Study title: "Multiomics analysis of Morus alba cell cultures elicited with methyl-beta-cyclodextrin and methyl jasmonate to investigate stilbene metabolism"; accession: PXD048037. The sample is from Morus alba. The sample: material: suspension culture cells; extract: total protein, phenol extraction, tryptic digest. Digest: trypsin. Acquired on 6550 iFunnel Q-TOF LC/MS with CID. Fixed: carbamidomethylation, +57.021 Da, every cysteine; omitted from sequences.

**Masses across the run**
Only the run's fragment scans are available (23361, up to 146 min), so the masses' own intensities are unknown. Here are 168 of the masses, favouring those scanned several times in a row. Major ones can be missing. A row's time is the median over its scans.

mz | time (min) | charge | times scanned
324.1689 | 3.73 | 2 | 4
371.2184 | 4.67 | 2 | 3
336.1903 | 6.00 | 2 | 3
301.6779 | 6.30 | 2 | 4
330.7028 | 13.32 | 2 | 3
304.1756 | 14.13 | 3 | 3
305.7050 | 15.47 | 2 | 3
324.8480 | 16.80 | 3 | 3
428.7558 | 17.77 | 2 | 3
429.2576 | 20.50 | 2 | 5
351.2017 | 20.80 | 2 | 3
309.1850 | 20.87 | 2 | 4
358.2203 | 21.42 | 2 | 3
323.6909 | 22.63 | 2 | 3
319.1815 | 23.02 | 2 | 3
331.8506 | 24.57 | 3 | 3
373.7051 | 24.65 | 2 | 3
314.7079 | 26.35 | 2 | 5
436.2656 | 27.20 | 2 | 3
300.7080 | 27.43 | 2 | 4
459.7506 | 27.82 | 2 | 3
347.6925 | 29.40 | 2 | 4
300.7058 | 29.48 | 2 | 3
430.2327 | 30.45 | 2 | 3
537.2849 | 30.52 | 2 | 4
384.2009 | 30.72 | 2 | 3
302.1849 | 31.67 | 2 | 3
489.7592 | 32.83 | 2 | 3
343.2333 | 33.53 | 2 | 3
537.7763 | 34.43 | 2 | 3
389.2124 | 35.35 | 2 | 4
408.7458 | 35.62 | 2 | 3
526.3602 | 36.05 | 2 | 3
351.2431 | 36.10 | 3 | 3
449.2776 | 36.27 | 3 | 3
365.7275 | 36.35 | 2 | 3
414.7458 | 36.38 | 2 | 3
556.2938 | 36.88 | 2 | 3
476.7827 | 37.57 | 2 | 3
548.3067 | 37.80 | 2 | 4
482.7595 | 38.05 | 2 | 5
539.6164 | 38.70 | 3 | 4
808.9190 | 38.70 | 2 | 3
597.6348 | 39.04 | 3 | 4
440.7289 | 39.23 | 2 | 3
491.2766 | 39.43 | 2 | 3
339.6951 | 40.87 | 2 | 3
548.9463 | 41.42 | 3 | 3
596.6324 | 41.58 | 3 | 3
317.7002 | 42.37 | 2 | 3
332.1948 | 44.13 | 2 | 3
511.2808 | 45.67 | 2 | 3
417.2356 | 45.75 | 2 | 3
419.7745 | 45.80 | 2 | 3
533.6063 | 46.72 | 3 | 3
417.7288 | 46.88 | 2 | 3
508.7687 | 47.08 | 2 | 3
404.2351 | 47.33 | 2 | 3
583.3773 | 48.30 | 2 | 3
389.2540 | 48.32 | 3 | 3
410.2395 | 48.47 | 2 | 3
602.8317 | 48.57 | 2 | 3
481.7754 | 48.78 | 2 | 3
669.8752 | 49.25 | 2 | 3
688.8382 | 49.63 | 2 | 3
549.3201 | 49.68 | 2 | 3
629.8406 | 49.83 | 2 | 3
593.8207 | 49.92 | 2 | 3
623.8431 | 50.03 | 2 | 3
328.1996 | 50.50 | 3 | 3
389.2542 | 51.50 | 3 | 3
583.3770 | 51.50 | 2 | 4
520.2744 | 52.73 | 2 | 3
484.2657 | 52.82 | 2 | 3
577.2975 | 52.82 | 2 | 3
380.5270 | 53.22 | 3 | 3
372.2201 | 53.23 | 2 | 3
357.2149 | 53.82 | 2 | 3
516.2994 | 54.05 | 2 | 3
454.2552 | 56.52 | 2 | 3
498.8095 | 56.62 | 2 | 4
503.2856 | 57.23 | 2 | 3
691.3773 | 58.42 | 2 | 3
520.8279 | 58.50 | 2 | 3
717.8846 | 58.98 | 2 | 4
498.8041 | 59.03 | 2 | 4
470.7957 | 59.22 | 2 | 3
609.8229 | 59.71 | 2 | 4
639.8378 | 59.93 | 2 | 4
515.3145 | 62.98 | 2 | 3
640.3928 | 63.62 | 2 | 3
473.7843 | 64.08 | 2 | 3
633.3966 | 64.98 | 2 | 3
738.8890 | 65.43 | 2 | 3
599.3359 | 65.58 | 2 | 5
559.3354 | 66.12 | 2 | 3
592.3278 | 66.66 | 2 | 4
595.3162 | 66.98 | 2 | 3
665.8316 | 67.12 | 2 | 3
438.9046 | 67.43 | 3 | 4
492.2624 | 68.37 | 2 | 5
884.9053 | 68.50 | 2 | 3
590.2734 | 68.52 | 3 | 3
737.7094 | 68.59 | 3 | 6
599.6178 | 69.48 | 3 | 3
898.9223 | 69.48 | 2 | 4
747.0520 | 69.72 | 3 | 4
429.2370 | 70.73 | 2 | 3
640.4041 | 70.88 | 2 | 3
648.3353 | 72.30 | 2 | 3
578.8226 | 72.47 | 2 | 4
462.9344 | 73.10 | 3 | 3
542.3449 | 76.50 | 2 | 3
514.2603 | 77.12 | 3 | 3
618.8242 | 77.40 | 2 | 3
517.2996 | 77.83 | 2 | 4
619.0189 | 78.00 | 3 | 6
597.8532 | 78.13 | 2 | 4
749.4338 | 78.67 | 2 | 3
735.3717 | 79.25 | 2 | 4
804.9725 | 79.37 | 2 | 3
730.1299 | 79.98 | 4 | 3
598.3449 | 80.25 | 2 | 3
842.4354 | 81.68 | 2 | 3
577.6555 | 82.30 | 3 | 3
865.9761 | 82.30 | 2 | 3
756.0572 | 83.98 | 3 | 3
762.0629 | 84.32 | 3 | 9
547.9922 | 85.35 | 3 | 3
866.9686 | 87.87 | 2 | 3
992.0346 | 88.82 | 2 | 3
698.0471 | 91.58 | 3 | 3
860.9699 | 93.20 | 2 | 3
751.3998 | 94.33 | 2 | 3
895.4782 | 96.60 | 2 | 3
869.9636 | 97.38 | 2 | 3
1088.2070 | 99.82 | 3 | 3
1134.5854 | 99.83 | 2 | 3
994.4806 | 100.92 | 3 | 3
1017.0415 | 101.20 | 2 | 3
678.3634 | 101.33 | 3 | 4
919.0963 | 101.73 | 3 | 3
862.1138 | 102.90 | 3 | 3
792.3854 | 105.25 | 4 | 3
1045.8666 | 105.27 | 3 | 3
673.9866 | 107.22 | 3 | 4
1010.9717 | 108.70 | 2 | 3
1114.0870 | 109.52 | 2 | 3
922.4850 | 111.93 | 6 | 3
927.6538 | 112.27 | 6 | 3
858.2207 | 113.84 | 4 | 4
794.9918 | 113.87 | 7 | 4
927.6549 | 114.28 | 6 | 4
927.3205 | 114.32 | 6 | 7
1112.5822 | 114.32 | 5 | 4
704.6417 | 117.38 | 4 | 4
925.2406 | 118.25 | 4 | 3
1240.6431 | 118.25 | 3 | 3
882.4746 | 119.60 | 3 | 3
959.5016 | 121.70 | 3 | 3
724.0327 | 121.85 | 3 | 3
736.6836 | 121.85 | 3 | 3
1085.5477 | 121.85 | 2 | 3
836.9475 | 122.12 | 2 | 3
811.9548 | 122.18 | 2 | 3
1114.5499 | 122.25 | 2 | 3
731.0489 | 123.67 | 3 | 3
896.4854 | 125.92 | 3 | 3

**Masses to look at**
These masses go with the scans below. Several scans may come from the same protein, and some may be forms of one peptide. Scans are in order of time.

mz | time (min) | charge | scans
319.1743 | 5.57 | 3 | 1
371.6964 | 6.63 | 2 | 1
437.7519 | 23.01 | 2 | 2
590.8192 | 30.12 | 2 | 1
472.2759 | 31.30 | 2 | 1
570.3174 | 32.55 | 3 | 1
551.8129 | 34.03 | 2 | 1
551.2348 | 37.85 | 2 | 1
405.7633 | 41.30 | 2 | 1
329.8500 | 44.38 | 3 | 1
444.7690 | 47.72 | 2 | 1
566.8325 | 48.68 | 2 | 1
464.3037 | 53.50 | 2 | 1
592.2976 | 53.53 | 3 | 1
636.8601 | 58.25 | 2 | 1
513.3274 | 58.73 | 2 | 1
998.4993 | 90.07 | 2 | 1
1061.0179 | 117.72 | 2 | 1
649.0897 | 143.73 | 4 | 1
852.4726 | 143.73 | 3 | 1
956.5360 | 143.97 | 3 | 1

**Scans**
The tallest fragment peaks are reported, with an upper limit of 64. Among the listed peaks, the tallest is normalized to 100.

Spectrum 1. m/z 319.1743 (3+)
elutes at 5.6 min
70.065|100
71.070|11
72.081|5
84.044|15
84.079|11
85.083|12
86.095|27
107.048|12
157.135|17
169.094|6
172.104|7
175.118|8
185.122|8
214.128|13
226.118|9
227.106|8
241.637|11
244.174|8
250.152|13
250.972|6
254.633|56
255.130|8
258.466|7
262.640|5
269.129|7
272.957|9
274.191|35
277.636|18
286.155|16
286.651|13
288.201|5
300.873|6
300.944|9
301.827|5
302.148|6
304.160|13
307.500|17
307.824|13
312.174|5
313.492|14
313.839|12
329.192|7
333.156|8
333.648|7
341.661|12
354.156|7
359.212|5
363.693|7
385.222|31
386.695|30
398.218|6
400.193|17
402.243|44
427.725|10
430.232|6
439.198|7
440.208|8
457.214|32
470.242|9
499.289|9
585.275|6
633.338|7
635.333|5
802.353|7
Top candidate: GRADGPQVR, probability 99%
Identified fragments: 70.065 -> Imm-P, 71.070 -> Imm-P 13C, 72.081 -> Imm-V, 84.044 -> Imm-Q-NH3, 175.118 -> y1, 214.128 -> b2, 226.118 -> internal PQ, 241.637 -> y4-NH3++, 250.152 -> y4++, 277.636 -> b6++, 333.156 -> b7-NH3++, 341.661 -> b7++, 385.222 -> y3-NH3, 400.193 -> b4, 402.243 -> y3, 439.198 -> b5-H2O, 457.214 -> b5

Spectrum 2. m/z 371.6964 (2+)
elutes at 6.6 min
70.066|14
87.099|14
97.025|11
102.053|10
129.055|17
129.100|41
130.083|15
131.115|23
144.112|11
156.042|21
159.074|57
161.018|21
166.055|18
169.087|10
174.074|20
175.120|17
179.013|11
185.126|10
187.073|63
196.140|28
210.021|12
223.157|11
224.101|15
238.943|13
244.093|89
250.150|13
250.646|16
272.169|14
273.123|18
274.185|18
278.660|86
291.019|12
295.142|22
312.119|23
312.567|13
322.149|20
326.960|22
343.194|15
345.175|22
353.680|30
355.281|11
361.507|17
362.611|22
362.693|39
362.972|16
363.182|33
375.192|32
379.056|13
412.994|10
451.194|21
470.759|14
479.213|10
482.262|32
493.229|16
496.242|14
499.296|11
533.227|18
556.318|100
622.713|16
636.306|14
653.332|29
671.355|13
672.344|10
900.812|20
Compared with scan 1, this peptide measures about 213.12 Da lighter. Shared peaks include scan 1's y1 and y4++. Shifted by that mass: scan 1's b4 to 187.073 (b2 here), b5 to 244.093 (b3 here).
Top candidate: ADGPQVR, probability 85%
Identified fragments: 70.066 -> Imm-P, 159.074 -> a2, 175.120 -> y1, 187.073 -> b2, 244.093 -> b3, 250.150 -> y4++, 274.185 -> y2, 278.660 -> y5++, 362.693 -> prec-H2O++, 363.182 -> prec-NH3++, 451.194 -> b5-H2O, 499.296 -> y4, 556.318 -> y5, 653.332 -> y6-H2O, 671.355 -> y6

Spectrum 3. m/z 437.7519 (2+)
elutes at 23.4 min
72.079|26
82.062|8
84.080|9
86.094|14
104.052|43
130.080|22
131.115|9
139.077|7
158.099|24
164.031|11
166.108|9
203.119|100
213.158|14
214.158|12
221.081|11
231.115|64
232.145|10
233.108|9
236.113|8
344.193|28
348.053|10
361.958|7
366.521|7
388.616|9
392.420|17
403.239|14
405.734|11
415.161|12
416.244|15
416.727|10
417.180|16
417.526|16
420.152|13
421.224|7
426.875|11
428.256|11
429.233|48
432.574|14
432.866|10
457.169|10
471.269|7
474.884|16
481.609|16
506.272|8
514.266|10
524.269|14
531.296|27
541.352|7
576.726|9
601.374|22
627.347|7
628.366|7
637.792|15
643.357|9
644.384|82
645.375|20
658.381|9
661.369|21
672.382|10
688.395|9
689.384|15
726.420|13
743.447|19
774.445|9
Top candidate: MVLQK[Carbamyl]GR, probability 90%
Identified fragments: 72.079 -> Imm-V, 86.094 -> Imm-L/I, 104.052 -> Imm-M, 203.119 -> a2, 213.158 -> internal VL, 231.115 -> b2, 344.193 -> b3, 403.239 -> y3, 429.233 -> prec-NH3++, 514.266 -> y4-NH3, 531.296 -> y4, 627.347 -> y5-NH3, 643.357 -> b5, 644.384 -> y5, 726.420 -> y6-NH3, 743.447 -> y6

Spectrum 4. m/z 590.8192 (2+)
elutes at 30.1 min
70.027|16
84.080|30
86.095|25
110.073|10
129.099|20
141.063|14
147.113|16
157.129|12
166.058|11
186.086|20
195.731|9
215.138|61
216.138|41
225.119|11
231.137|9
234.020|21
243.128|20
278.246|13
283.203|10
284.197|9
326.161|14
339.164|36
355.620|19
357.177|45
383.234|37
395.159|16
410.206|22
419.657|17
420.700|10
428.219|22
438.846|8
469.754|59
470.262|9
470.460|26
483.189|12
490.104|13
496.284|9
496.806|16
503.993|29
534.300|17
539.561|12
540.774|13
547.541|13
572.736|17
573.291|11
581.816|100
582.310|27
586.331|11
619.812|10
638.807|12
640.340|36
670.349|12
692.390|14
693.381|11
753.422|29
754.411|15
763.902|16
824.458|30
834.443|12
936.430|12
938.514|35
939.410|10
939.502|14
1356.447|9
Top candidate: EINALEQHVK, probability 99%
Identified fragments: 84.080 -> Imm-K-NH3, 86.095 -> Imm-L/I, 110.073 -> Imm-H, 147.113 -> y1, 186.086 -> internal NA, 215.138 -> a2, 225.119 -> b2-H2O, 339.164 -> b3-H2O, 357.177 -> b3, 383.234 -> y3, 410.206 -> b4-H2O, 428.219 -> b4, 469.754 -> y8++, 581.816 -> prec-H2O++, 582.310 -> prec-NH3++, 640.340 -> y5, 670.349 -> b6, 753.422 -> y6, 824.458 -> y7, 938.514 -> y8

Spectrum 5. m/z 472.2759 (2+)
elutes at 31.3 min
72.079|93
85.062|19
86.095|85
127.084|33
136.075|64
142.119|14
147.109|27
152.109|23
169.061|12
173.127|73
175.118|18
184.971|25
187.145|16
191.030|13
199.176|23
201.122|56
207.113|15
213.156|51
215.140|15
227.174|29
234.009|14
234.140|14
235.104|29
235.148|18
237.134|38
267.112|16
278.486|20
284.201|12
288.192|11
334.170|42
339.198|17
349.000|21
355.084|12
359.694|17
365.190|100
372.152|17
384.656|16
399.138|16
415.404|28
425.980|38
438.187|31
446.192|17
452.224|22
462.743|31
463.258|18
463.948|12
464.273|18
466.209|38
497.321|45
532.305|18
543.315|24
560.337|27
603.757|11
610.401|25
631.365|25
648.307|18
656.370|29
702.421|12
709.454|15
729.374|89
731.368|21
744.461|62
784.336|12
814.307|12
Top candidate: none found

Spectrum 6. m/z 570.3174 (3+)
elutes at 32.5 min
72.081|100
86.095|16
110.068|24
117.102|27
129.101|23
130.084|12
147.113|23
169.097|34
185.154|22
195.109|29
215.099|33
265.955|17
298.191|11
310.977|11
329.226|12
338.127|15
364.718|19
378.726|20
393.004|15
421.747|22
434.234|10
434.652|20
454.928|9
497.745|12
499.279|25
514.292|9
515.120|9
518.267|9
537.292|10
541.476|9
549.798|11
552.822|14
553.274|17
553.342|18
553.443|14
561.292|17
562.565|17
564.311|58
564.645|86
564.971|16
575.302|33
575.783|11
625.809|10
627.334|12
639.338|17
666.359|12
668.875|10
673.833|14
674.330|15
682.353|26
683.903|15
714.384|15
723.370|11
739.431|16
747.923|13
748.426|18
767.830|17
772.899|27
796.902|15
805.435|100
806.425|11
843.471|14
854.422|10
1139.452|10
Top candidate: VDQLRPGTSGHTLTVK, probability 90%
Identified fragments: 72.081 -> Imm-V, 86.095 -> Imm-L/I, 110.068 -> Imm-H, 129.101 -> y1-H2O, 130.084 -> y1-NH3, 147.113 -> y1, 215.099 -> b2, 421.747 -> y8++, 434.234 -> b8++, 497.745 -> b10-NH3++, 537.292 -> y15+++, 564.311 -> prec-H2O+++, 564.645 -> prec-NH3+++, 683.903 -> y13++, 723.370 -> b14-H2O++, 747.923 -> y14++, 748.426 -> y14++ 13C, 772.899 -> b15-H2O++, 805.435 -> y15++

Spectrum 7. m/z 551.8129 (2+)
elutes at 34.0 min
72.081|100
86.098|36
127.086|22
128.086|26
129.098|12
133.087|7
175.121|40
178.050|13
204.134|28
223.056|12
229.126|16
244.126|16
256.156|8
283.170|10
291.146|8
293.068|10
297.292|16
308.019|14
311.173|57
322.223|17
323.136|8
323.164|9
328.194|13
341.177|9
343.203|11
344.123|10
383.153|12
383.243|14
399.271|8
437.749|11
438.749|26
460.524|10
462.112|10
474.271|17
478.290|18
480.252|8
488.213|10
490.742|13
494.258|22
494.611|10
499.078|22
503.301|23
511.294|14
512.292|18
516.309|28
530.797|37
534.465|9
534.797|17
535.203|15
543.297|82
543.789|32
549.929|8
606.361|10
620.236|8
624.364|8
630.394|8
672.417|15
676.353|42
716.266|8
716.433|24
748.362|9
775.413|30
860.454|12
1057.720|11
Top candidate: not identified

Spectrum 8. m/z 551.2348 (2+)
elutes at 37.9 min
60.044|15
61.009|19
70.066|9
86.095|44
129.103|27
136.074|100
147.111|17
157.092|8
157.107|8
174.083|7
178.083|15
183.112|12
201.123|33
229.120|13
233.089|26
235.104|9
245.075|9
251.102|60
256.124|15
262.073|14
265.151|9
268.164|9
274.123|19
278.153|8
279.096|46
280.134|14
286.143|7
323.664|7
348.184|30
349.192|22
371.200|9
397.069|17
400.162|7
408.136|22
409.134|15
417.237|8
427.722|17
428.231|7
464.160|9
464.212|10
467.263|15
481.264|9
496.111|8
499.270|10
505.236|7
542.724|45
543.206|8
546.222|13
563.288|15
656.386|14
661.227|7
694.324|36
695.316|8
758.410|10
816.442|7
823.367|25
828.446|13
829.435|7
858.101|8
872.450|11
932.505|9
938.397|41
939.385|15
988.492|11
Top candidate: YDEMVDAMK, probability 99%
Identified fragments: 129.103 -> y1-H2O, 136.074 -> Imm-Y, 147.111 -> y1, 245.075 -> internal DE, 251.102 -> a2, 278.153 -> y2, 279.096 -> b2, 349.192 -> y3, 408.136 -> b3, 464.212 -> y4, 542.724 -> prec-NH3++, 563.288 -> y5, 694.324 -> y6, 823.367 -> y7, 938.397 -> y8

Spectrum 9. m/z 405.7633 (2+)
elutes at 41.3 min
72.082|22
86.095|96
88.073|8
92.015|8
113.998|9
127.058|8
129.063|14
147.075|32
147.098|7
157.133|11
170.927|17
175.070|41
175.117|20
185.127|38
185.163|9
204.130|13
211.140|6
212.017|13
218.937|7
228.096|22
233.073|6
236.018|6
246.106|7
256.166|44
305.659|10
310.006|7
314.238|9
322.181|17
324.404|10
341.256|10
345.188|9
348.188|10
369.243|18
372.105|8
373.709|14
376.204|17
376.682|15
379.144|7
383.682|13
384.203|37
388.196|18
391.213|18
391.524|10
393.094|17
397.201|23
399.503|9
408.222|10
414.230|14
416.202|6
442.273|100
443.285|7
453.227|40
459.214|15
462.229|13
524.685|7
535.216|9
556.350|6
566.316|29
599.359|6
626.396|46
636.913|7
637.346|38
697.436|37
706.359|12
Top candidate: LAAIPVAR, probability 98%
Identified fragments: 72.082 -> Imm-V, 86.095 -> Imm-L/I, 157.133 -> a2, 175.117 -> y1, 185.127 -> b2, 256.166 -> b3, 341.256 -> a4, 369.243 -> b4, 442.273 -> y4, 626.396 -> y6, 697.436 -> y7

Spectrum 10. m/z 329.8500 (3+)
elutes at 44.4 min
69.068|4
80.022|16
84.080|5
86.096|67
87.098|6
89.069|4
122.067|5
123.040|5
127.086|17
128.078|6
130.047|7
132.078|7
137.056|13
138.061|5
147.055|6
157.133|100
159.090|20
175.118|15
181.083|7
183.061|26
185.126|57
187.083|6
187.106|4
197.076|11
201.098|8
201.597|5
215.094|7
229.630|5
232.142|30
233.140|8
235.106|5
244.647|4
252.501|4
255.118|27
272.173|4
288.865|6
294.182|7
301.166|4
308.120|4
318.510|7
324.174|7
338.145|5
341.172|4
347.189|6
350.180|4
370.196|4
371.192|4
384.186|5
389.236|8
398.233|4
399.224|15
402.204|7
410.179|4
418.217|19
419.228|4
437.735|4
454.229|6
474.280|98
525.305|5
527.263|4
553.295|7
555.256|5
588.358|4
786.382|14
Top candidate: LAVDK[Carbamyl]WGR, probability 90%
Identified fragments: 86.096 -> Imm-L/I, 87.098 -> Imm-L/I 13C, 157.133 -> a2, 159.090 -> Imm-W, 175.118 -> y1, 185.126 -> b2, 201.098 -> y3-NH3++, 232.142 -> y2, 324.174 -> prec-NH3+++, 370.196 -> b6-NH3++, 399.224 -> b4, 402.204 -> y6++, 418.217 -> y3, 437.735 -> y7++, 553.295 -> b5-NH3, 786.382 -> y6-NH3

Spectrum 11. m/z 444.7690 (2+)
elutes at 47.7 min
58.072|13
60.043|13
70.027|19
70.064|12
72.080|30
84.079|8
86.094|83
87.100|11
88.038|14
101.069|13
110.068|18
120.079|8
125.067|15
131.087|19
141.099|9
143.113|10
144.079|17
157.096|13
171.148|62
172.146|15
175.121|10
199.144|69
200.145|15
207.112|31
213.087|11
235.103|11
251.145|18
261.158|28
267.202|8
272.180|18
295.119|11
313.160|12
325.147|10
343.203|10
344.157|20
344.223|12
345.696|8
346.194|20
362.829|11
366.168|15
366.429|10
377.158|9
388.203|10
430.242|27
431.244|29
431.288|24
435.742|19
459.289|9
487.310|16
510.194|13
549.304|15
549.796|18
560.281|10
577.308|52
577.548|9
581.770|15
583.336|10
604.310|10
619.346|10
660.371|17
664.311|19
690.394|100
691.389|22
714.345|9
Top candidate: VVIFSPAR, probability 98%
Identified fragments: 70.064 -> Imm-P, 72.080 -> Imm-V, 86.094 -> Imm-L/I, 120.079 -> Imm-F, 171.148 -> a2, 175.121 -> y1, 199.144 -> b2, 200.145 -> b2 13C, 207.112 -> y4-NH3++, 261.158 -> internal IF, 343.203 -> y3, 345.696 -> y6++, 430.242 -> y4, 459.289 -> b4, 560.281 -> y5-NH3, 577.308 -> y5, 690.394 -> y6

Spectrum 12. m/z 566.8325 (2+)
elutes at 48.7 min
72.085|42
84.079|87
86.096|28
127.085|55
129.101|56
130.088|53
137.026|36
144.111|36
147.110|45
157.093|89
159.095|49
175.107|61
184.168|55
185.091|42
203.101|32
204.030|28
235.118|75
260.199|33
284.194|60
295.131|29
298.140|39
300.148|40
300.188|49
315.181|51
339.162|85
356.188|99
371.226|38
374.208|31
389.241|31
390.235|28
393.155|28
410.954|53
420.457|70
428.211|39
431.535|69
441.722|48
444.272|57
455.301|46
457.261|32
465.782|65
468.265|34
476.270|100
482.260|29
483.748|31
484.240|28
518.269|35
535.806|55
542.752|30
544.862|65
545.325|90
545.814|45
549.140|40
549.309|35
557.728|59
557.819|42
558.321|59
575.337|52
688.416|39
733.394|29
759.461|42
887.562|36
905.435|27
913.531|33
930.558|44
Top candidate: no confident match

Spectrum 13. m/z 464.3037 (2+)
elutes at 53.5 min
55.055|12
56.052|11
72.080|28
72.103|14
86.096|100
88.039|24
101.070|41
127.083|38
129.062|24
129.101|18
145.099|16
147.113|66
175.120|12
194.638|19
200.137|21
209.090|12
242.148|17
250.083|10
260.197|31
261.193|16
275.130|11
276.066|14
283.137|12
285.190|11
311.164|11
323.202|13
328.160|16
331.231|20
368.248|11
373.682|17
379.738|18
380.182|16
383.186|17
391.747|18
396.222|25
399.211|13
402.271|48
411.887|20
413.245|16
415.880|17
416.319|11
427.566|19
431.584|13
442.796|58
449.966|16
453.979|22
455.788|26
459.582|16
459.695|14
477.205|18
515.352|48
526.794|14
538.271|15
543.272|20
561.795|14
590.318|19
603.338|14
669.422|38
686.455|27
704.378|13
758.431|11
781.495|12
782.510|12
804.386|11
Top candidate: GALK[Carbamyl]IAALK, probability 90%
Identified fragments: 86.096 -> Imm-L/I, 101.070 -> a2, 129.101 -> y1-H2O, 147.113 -> y1, 242.148 -> b3, 260.197 -> y2, 331.231 -> y3, 396.222 -> b4-NH3, 402.271 -> y4, 413.245 -> b4, 455.788 -> prec-NH3++, 515.352 -> y5, 669.422 -> y6-NH3, 686.455 -> y6, 781.495 -> b8, 782.510 -> y7-NH3

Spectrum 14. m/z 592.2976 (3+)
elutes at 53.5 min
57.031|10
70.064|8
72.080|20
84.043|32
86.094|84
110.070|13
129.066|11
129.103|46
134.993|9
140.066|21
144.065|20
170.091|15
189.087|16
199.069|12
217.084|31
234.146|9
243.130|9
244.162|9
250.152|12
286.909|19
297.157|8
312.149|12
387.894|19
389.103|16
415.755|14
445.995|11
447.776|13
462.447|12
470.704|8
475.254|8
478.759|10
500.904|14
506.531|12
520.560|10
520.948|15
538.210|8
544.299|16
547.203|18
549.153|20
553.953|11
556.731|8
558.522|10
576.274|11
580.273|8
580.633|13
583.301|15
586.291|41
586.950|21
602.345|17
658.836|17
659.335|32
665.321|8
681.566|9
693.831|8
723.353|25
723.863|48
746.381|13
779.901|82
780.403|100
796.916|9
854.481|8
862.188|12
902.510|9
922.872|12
Top candidate: DTLENDEEKVGADIVK, probability 90%
Identified fragments: 72.080 -> Imm-V, 84.043 -> Imm-E-H2O, 86.094 -> Imm-L/I, 129.103 -> y1-H2O, 189.087 -> a2, 199.069 -> b2-H2O, 217.084 -> b2, 312.149 -> b3-H2O, 544.299 -> y10++, 553.953 -> y15+++, 586.291 -> prec-H2O+++, 602.345 -> y6, 658.836 -> y12++, 723.353 -> y13++, 779.901 -> y14++, 780.403 -> y14++ 13C

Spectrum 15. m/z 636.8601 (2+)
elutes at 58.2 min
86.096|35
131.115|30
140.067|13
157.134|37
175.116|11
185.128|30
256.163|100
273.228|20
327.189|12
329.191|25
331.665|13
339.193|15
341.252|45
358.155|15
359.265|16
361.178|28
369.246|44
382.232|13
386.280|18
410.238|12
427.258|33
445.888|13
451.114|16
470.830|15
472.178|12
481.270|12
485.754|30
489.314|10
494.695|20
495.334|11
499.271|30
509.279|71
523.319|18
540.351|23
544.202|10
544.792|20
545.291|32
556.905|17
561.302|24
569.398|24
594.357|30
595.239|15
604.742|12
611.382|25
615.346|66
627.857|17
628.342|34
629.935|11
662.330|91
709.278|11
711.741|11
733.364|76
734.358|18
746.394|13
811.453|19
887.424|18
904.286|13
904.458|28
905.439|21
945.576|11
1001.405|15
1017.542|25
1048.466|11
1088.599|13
Top candidate: IAALK[Carbamyl]APGFGER, probability 90%
Identified fragments: 86.096 -> Imm-L/I, 157.134 -> a2, 175.116 -> y1, 185.128 -> b2, 256.163 -> b3, 331.665 -> y6++, 341.252 -> a4, 361.178 -> y3, 369.246 -> b4, 509.279 -> y9++, 523.319 -> b5-NH3, 540.351 -> b5, 544.792 -> y10++, 594.357 -> b6-NH3, 611.382 -> b6, 627.857 -> prec-H2O++, 628.342 -> prec-NH3++, 662.330 -> y6, 733.364 -> y7, 887.424 -> y8-NH3, 904.458 -> y8, 1017.542 -> y9, 1088.599 -> y10

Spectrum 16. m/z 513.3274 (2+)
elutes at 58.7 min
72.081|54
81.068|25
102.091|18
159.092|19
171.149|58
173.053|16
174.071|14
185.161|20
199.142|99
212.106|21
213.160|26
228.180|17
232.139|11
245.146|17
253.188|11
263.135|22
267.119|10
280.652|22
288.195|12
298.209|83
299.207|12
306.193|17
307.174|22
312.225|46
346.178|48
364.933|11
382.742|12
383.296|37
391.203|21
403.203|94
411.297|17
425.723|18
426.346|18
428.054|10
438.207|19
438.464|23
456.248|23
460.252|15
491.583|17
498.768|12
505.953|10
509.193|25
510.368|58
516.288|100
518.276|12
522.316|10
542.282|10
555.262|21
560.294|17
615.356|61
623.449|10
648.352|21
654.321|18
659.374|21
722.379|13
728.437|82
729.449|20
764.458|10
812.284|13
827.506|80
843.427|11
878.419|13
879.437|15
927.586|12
Top candidate: VVVLVIGGGGR, probability 99%
Identified fragments: 72.081 -> Imm-V, 171.149 -> a2, 199.142 -> b2, 213.160 -> internal VL, 232.139 -> y2, 298.209 -> b3, 312.225 -> internal VVL, 346.178 -> y4, 403.203 -> y5, 411.297 -> b4, 510.368 -> b5, 516.288 -> y6, 615.356 -> y7, 623.449 -> b6, 728.437 -> y8, 827.506 -> y9

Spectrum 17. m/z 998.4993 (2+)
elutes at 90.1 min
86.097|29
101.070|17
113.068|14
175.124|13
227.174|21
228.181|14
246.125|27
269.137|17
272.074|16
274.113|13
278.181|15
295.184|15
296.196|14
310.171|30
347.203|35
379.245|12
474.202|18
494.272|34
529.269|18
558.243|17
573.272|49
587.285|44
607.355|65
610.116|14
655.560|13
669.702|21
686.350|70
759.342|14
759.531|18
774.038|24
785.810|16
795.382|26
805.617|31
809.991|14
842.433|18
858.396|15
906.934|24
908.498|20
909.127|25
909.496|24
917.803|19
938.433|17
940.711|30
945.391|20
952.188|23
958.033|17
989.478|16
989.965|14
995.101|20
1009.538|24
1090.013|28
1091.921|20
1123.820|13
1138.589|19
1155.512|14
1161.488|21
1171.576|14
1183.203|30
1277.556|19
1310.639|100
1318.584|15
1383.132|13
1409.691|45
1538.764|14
Top candidate: IAECLVGDETGMIIFTAR, probability 99%
Identified fragments: 86.097 -> Imm-L/I, 347.203 -> y3, 474.202 -> b4, 494.272 -> y4, 587.285 -> b5, 607.355 -> y5, 686.350 -> b6, 858.396 -> b8, 908.498 -> y8, 989.478 -> prec-H2O++, 1009.538 -> y9, 1138.589 -> y10, 1310.639 -> y12, 1409.691 -> y13

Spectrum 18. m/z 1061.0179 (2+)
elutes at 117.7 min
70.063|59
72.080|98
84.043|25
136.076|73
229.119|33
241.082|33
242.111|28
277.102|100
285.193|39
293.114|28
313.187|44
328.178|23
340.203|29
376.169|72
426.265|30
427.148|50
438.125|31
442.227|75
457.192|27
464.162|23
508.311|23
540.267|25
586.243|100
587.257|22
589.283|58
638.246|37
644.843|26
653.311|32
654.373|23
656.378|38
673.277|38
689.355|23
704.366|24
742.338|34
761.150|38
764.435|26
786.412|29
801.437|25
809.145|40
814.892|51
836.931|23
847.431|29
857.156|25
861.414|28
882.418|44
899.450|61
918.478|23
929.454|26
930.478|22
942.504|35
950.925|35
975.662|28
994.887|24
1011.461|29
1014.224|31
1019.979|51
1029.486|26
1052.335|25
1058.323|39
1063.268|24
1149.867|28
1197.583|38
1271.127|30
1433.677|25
Top candidate: EDNNLSLIEYELVNVVEE, probability 99%
Identified fragments: 72.080 -> Imm-V, 84.043 -> Imm-E-H2O, 136.076 -> Imm-Y, 277.102 -> y2, 313.187 -> internal VNV, 376.169 -> y3, 442.227 -> internal NVVE, 586.243 -> b5, 589.283 -> y5, 673.277 -> b6, 801.437 -> y7, 882.418 -> b8-NH3, 899.450 -> b8, 930.478 -> y8, 1011.461 -> b9-NH3, 1433.677 -> b12

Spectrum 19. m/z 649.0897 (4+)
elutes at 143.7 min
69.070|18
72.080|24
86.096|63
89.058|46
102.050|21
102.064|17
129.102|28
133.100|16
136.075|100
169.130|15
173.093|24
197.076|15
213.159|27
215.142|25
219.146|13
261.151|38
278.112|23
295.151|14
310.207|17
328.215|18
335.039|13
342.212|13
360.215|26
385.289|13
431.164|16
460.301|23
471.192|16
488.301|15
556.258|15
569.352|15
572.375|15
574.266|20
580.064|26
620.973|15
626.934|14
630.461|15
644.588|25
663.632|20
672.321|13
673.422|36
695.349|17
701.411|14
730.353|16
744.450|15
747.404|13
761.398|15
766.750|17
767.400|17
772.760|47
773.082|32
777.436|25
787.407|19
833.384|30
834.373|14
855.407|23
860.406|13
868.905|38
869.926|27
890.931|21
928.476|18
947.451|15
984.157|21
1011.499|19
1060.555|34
Top candidate: GGYPVLIIAEDIEQEALATLVVNK, carrying a calcium ion in place of two protons (+37.947 Da) at an undetermined site, probability 40%
Identified fragments: 72.080 -> Imm-V, 86.096 -> Imm-L/I, 129.102 -> y1-H2O, 136.075 -> Imm-Y, 261.151 -> y2, 278.112 -> b3, 328.215 -> y6-H2O++, 342.212 -> y3-H2O, 360.215 -> y3, 572.375 -> y5, 644.588 -> prec-H2O++++, 673.422 -> y6, 744.450 -> y7, 855.407 -> y15++, 890.931 -> y16++, 1060.555 -> y19++

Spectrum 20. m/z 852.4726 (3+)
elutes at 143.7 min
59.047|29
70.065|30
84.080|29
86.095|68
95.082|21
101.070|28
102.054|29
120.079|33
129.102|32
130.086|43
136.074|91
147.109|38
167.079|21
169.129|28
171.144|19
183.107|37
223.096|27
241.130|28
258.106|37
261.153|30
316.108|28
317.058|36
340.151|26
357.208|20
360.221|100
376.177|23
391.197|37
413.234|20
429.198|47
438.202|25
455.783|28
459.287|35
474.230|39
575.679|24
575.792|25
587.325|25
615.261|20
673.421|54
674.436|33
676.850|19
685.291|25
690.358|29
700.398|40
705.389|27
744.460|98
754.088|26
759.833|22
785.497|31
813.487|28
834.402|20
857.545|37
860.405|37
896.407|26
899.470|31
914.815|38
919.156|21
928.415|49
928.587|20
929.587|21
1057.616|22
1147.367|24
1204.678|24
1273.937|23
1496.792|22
Top candidate: GGYPVLIIAEDIEQEALATLVVNK, probability 99%
Identified fragments: 70.065 -> Imm-P, 84.080 -> Imm-K-NH3, 86.095 -> Imm-L/I, 101.070 -> Imm-Q, 102.054 -> Imm-E, 129.102 -> y1-H2O, 130.086 -> y1-NH3, 136.074 -> Imm-Y, 147.109 -> y1, 261.153 -> y2, 360.221 -> y3, 429.198 -> internal IAED, 455.783 -> y9-H2O++, 459.287 -> y4, 474.230 -> b5, 587.325 -> b6, 673.421 -> y6, 700.398 -> b7, 705.389 -> y13-H2O++, 744.460 -> y7, 813.487 -> b8, 857.545 -> y8, 928.587 -> y9, 929.587 -> y9 13C, 1057.616 -> y10

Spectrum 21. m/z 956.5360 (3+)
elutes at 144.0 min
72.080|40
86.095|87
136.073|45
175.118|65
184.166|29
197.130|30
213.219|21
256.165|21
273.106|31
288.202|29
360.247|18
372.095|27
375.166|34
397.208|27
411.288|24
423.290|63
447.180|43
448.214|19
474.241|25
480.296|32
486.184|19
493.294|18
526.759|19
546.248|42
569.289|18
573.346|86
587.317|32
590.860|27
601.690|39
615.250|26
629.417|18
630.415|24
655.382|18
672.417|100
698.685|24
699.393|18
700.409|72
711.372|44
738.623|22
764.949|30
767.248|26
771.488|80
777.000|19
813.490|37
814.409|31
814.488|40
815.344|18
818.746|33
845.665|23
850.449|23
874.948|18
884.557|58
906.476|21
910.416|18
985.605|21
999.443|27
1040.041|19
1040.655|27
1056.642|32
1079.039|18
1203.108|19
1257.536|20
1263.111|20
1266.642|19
Compared with scan 20, the neutral mass is about 312.19 Da heavier. Shared peaks include scan 20's b5, b6, b7 and b8. Shifted by that mass: that scan's y2 to 573.346 (y4 here), y3 to 672.417 (y5 here), y4 to 771.488 (y6 here), y6 to 985.605 (y8 here), y7 to 1056.642 (y9 here).
Top candidate: GGYPVLIIAEDIEQEALATLVVNK[Carbamyl]LR, probability 90%
Identified fragments: 72.080 -> Imm-V, 86.095 -> Imm-L/I, 136.073 -> Imm-Y, 175.118 -> y1, 197.130 -> internal PV, 256.165 -> internal ALA, 288.202 -> y2, 375.166 -> b4, 474.241 -> b5, 573.346 -> y4, 587.317 -> b6, 655.382 -> y5-NH3, 672.417 -> y5, 700.409 -> b7, 771.488 -> y6, 813.490 -> b8, 884.557 -> y7, 985.605 -> y8, 1056.642 -> y9

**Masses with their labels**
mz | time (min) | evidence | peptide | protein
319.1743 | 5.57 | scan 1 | GRADGPQVR | Single-stranded DNA binding protein Ssb-like OB fold domain-containing protein (W9RCR1)
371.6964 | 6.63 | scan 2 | ADGPQVR | Single-stranded DNA binding protein Ssb-like OB fold domain-containing protein (W9RCR1)
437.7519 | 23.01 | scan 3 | MVLQK[Carbamyl]GR | Single-stranded DNA binding protein Ssb-like OB fold domain-containing protein (W9RCR1)
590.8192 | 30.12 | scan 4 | EINALEQHVK | UDP-arabinopyranose mutase (W9QXM6)
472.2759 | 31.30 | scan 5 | unassigned | -
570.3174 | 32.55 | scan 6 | VDQLRPGTSGHTLTVK | Single-stranded DNA binding protein Ssb-like OB fold domain-containing protein (W9RCR1)
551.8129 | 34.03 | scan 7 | unassigned | -
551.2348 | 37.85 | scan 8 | YDEMVDAMK | 14-3-3-like protein D (W9RKB8)
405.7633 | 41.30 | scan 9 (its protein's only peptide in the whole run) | LAAIPVAR | RNA helicase (W9R868) (rests on one peptide)
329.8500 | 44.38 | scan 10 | LAVDK[Carbamyl]WGR | Single-stranded DNA binding protein Ssb-like OB fold domain-containing protein (W9RCR1)
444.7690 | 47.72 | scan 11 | VVIFSPAR | NADH dehydrogenase [ubiquinone] iron-sulfur protein 4, mitochondrial (W9RS61)
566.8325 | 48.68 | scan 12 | unassigned | -
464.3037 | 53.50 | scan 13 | GALK[Carbamyl]IAALK | RuBisCO large subunit-binding protein subunit beta (W9QWD3)
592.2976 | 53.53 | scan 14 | DTLENDEEKVGADIVK | RuBisCO large subunit-binding protein subunit beta (W9QWD3)
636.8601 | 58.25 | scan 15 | IAALK[Carbamyl]APGFGER | RuBisCO large subunit-binding protein subunit beta (W9QWD3)
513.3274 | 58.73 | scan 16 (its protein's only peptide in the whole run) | VVVLVIGGGGR | phosphoribosylamine--glycine ligase (W9R8C0) (rests on one peptide)
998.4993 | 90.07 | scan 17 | IAECLVGDETGMIIFTAR | Single-stranded DNA binding protein Ssb-like OB fold domain-containing protein (W9RCR1)
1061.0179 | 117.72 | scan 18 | EDNNLSLIEYELVNVVEE | Single-stranded DNA binding protein Ssb-like OB fold domain-containing protein (W9RCR1)
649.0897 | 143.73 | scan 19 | GGYPVLIIAEDIEQEALATLVVNK plus a calcium ion in place of two protons (+37.947 Da), site not determined (only a guess) | RuBisCO large subunit-binding protein subunit beta (W9QWD3), if the peptide is right
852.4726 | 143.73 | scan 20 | GGYPVLIIAEDIEQEALATLVVNK | RuBisCO large subunit-binding protein subunit beta (W9QWD3)
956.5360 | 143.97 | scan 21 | GGYPVLIIAEDIEQEALATLVVNK[Carbamyl]LR | RuBisCO large subunit-binding protein subunit beta (W9QWD3)

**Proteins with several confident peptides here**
- Scans 1, 2, 3, 6, 10, 17 and 18: 7 peptides of Single-stranded DNA binding protein Ssb-like OB fold domain-containing protein (L484_027775, W9RCR1, Morus notabilis). These scans cover residues 16-31, 37-50, 54-71, 121-128 and 141-158 of its 158 residues.
- Scans 13, 14, 15, 20 and 21: 5 peptides of RuBisCO large subunit-binding protein subunit beta (L484_002945, W9QWD3, Morus notabilis). These scans cover residues 300-341 and 488-503 of its 769 residues. Scan 19 may belong here too.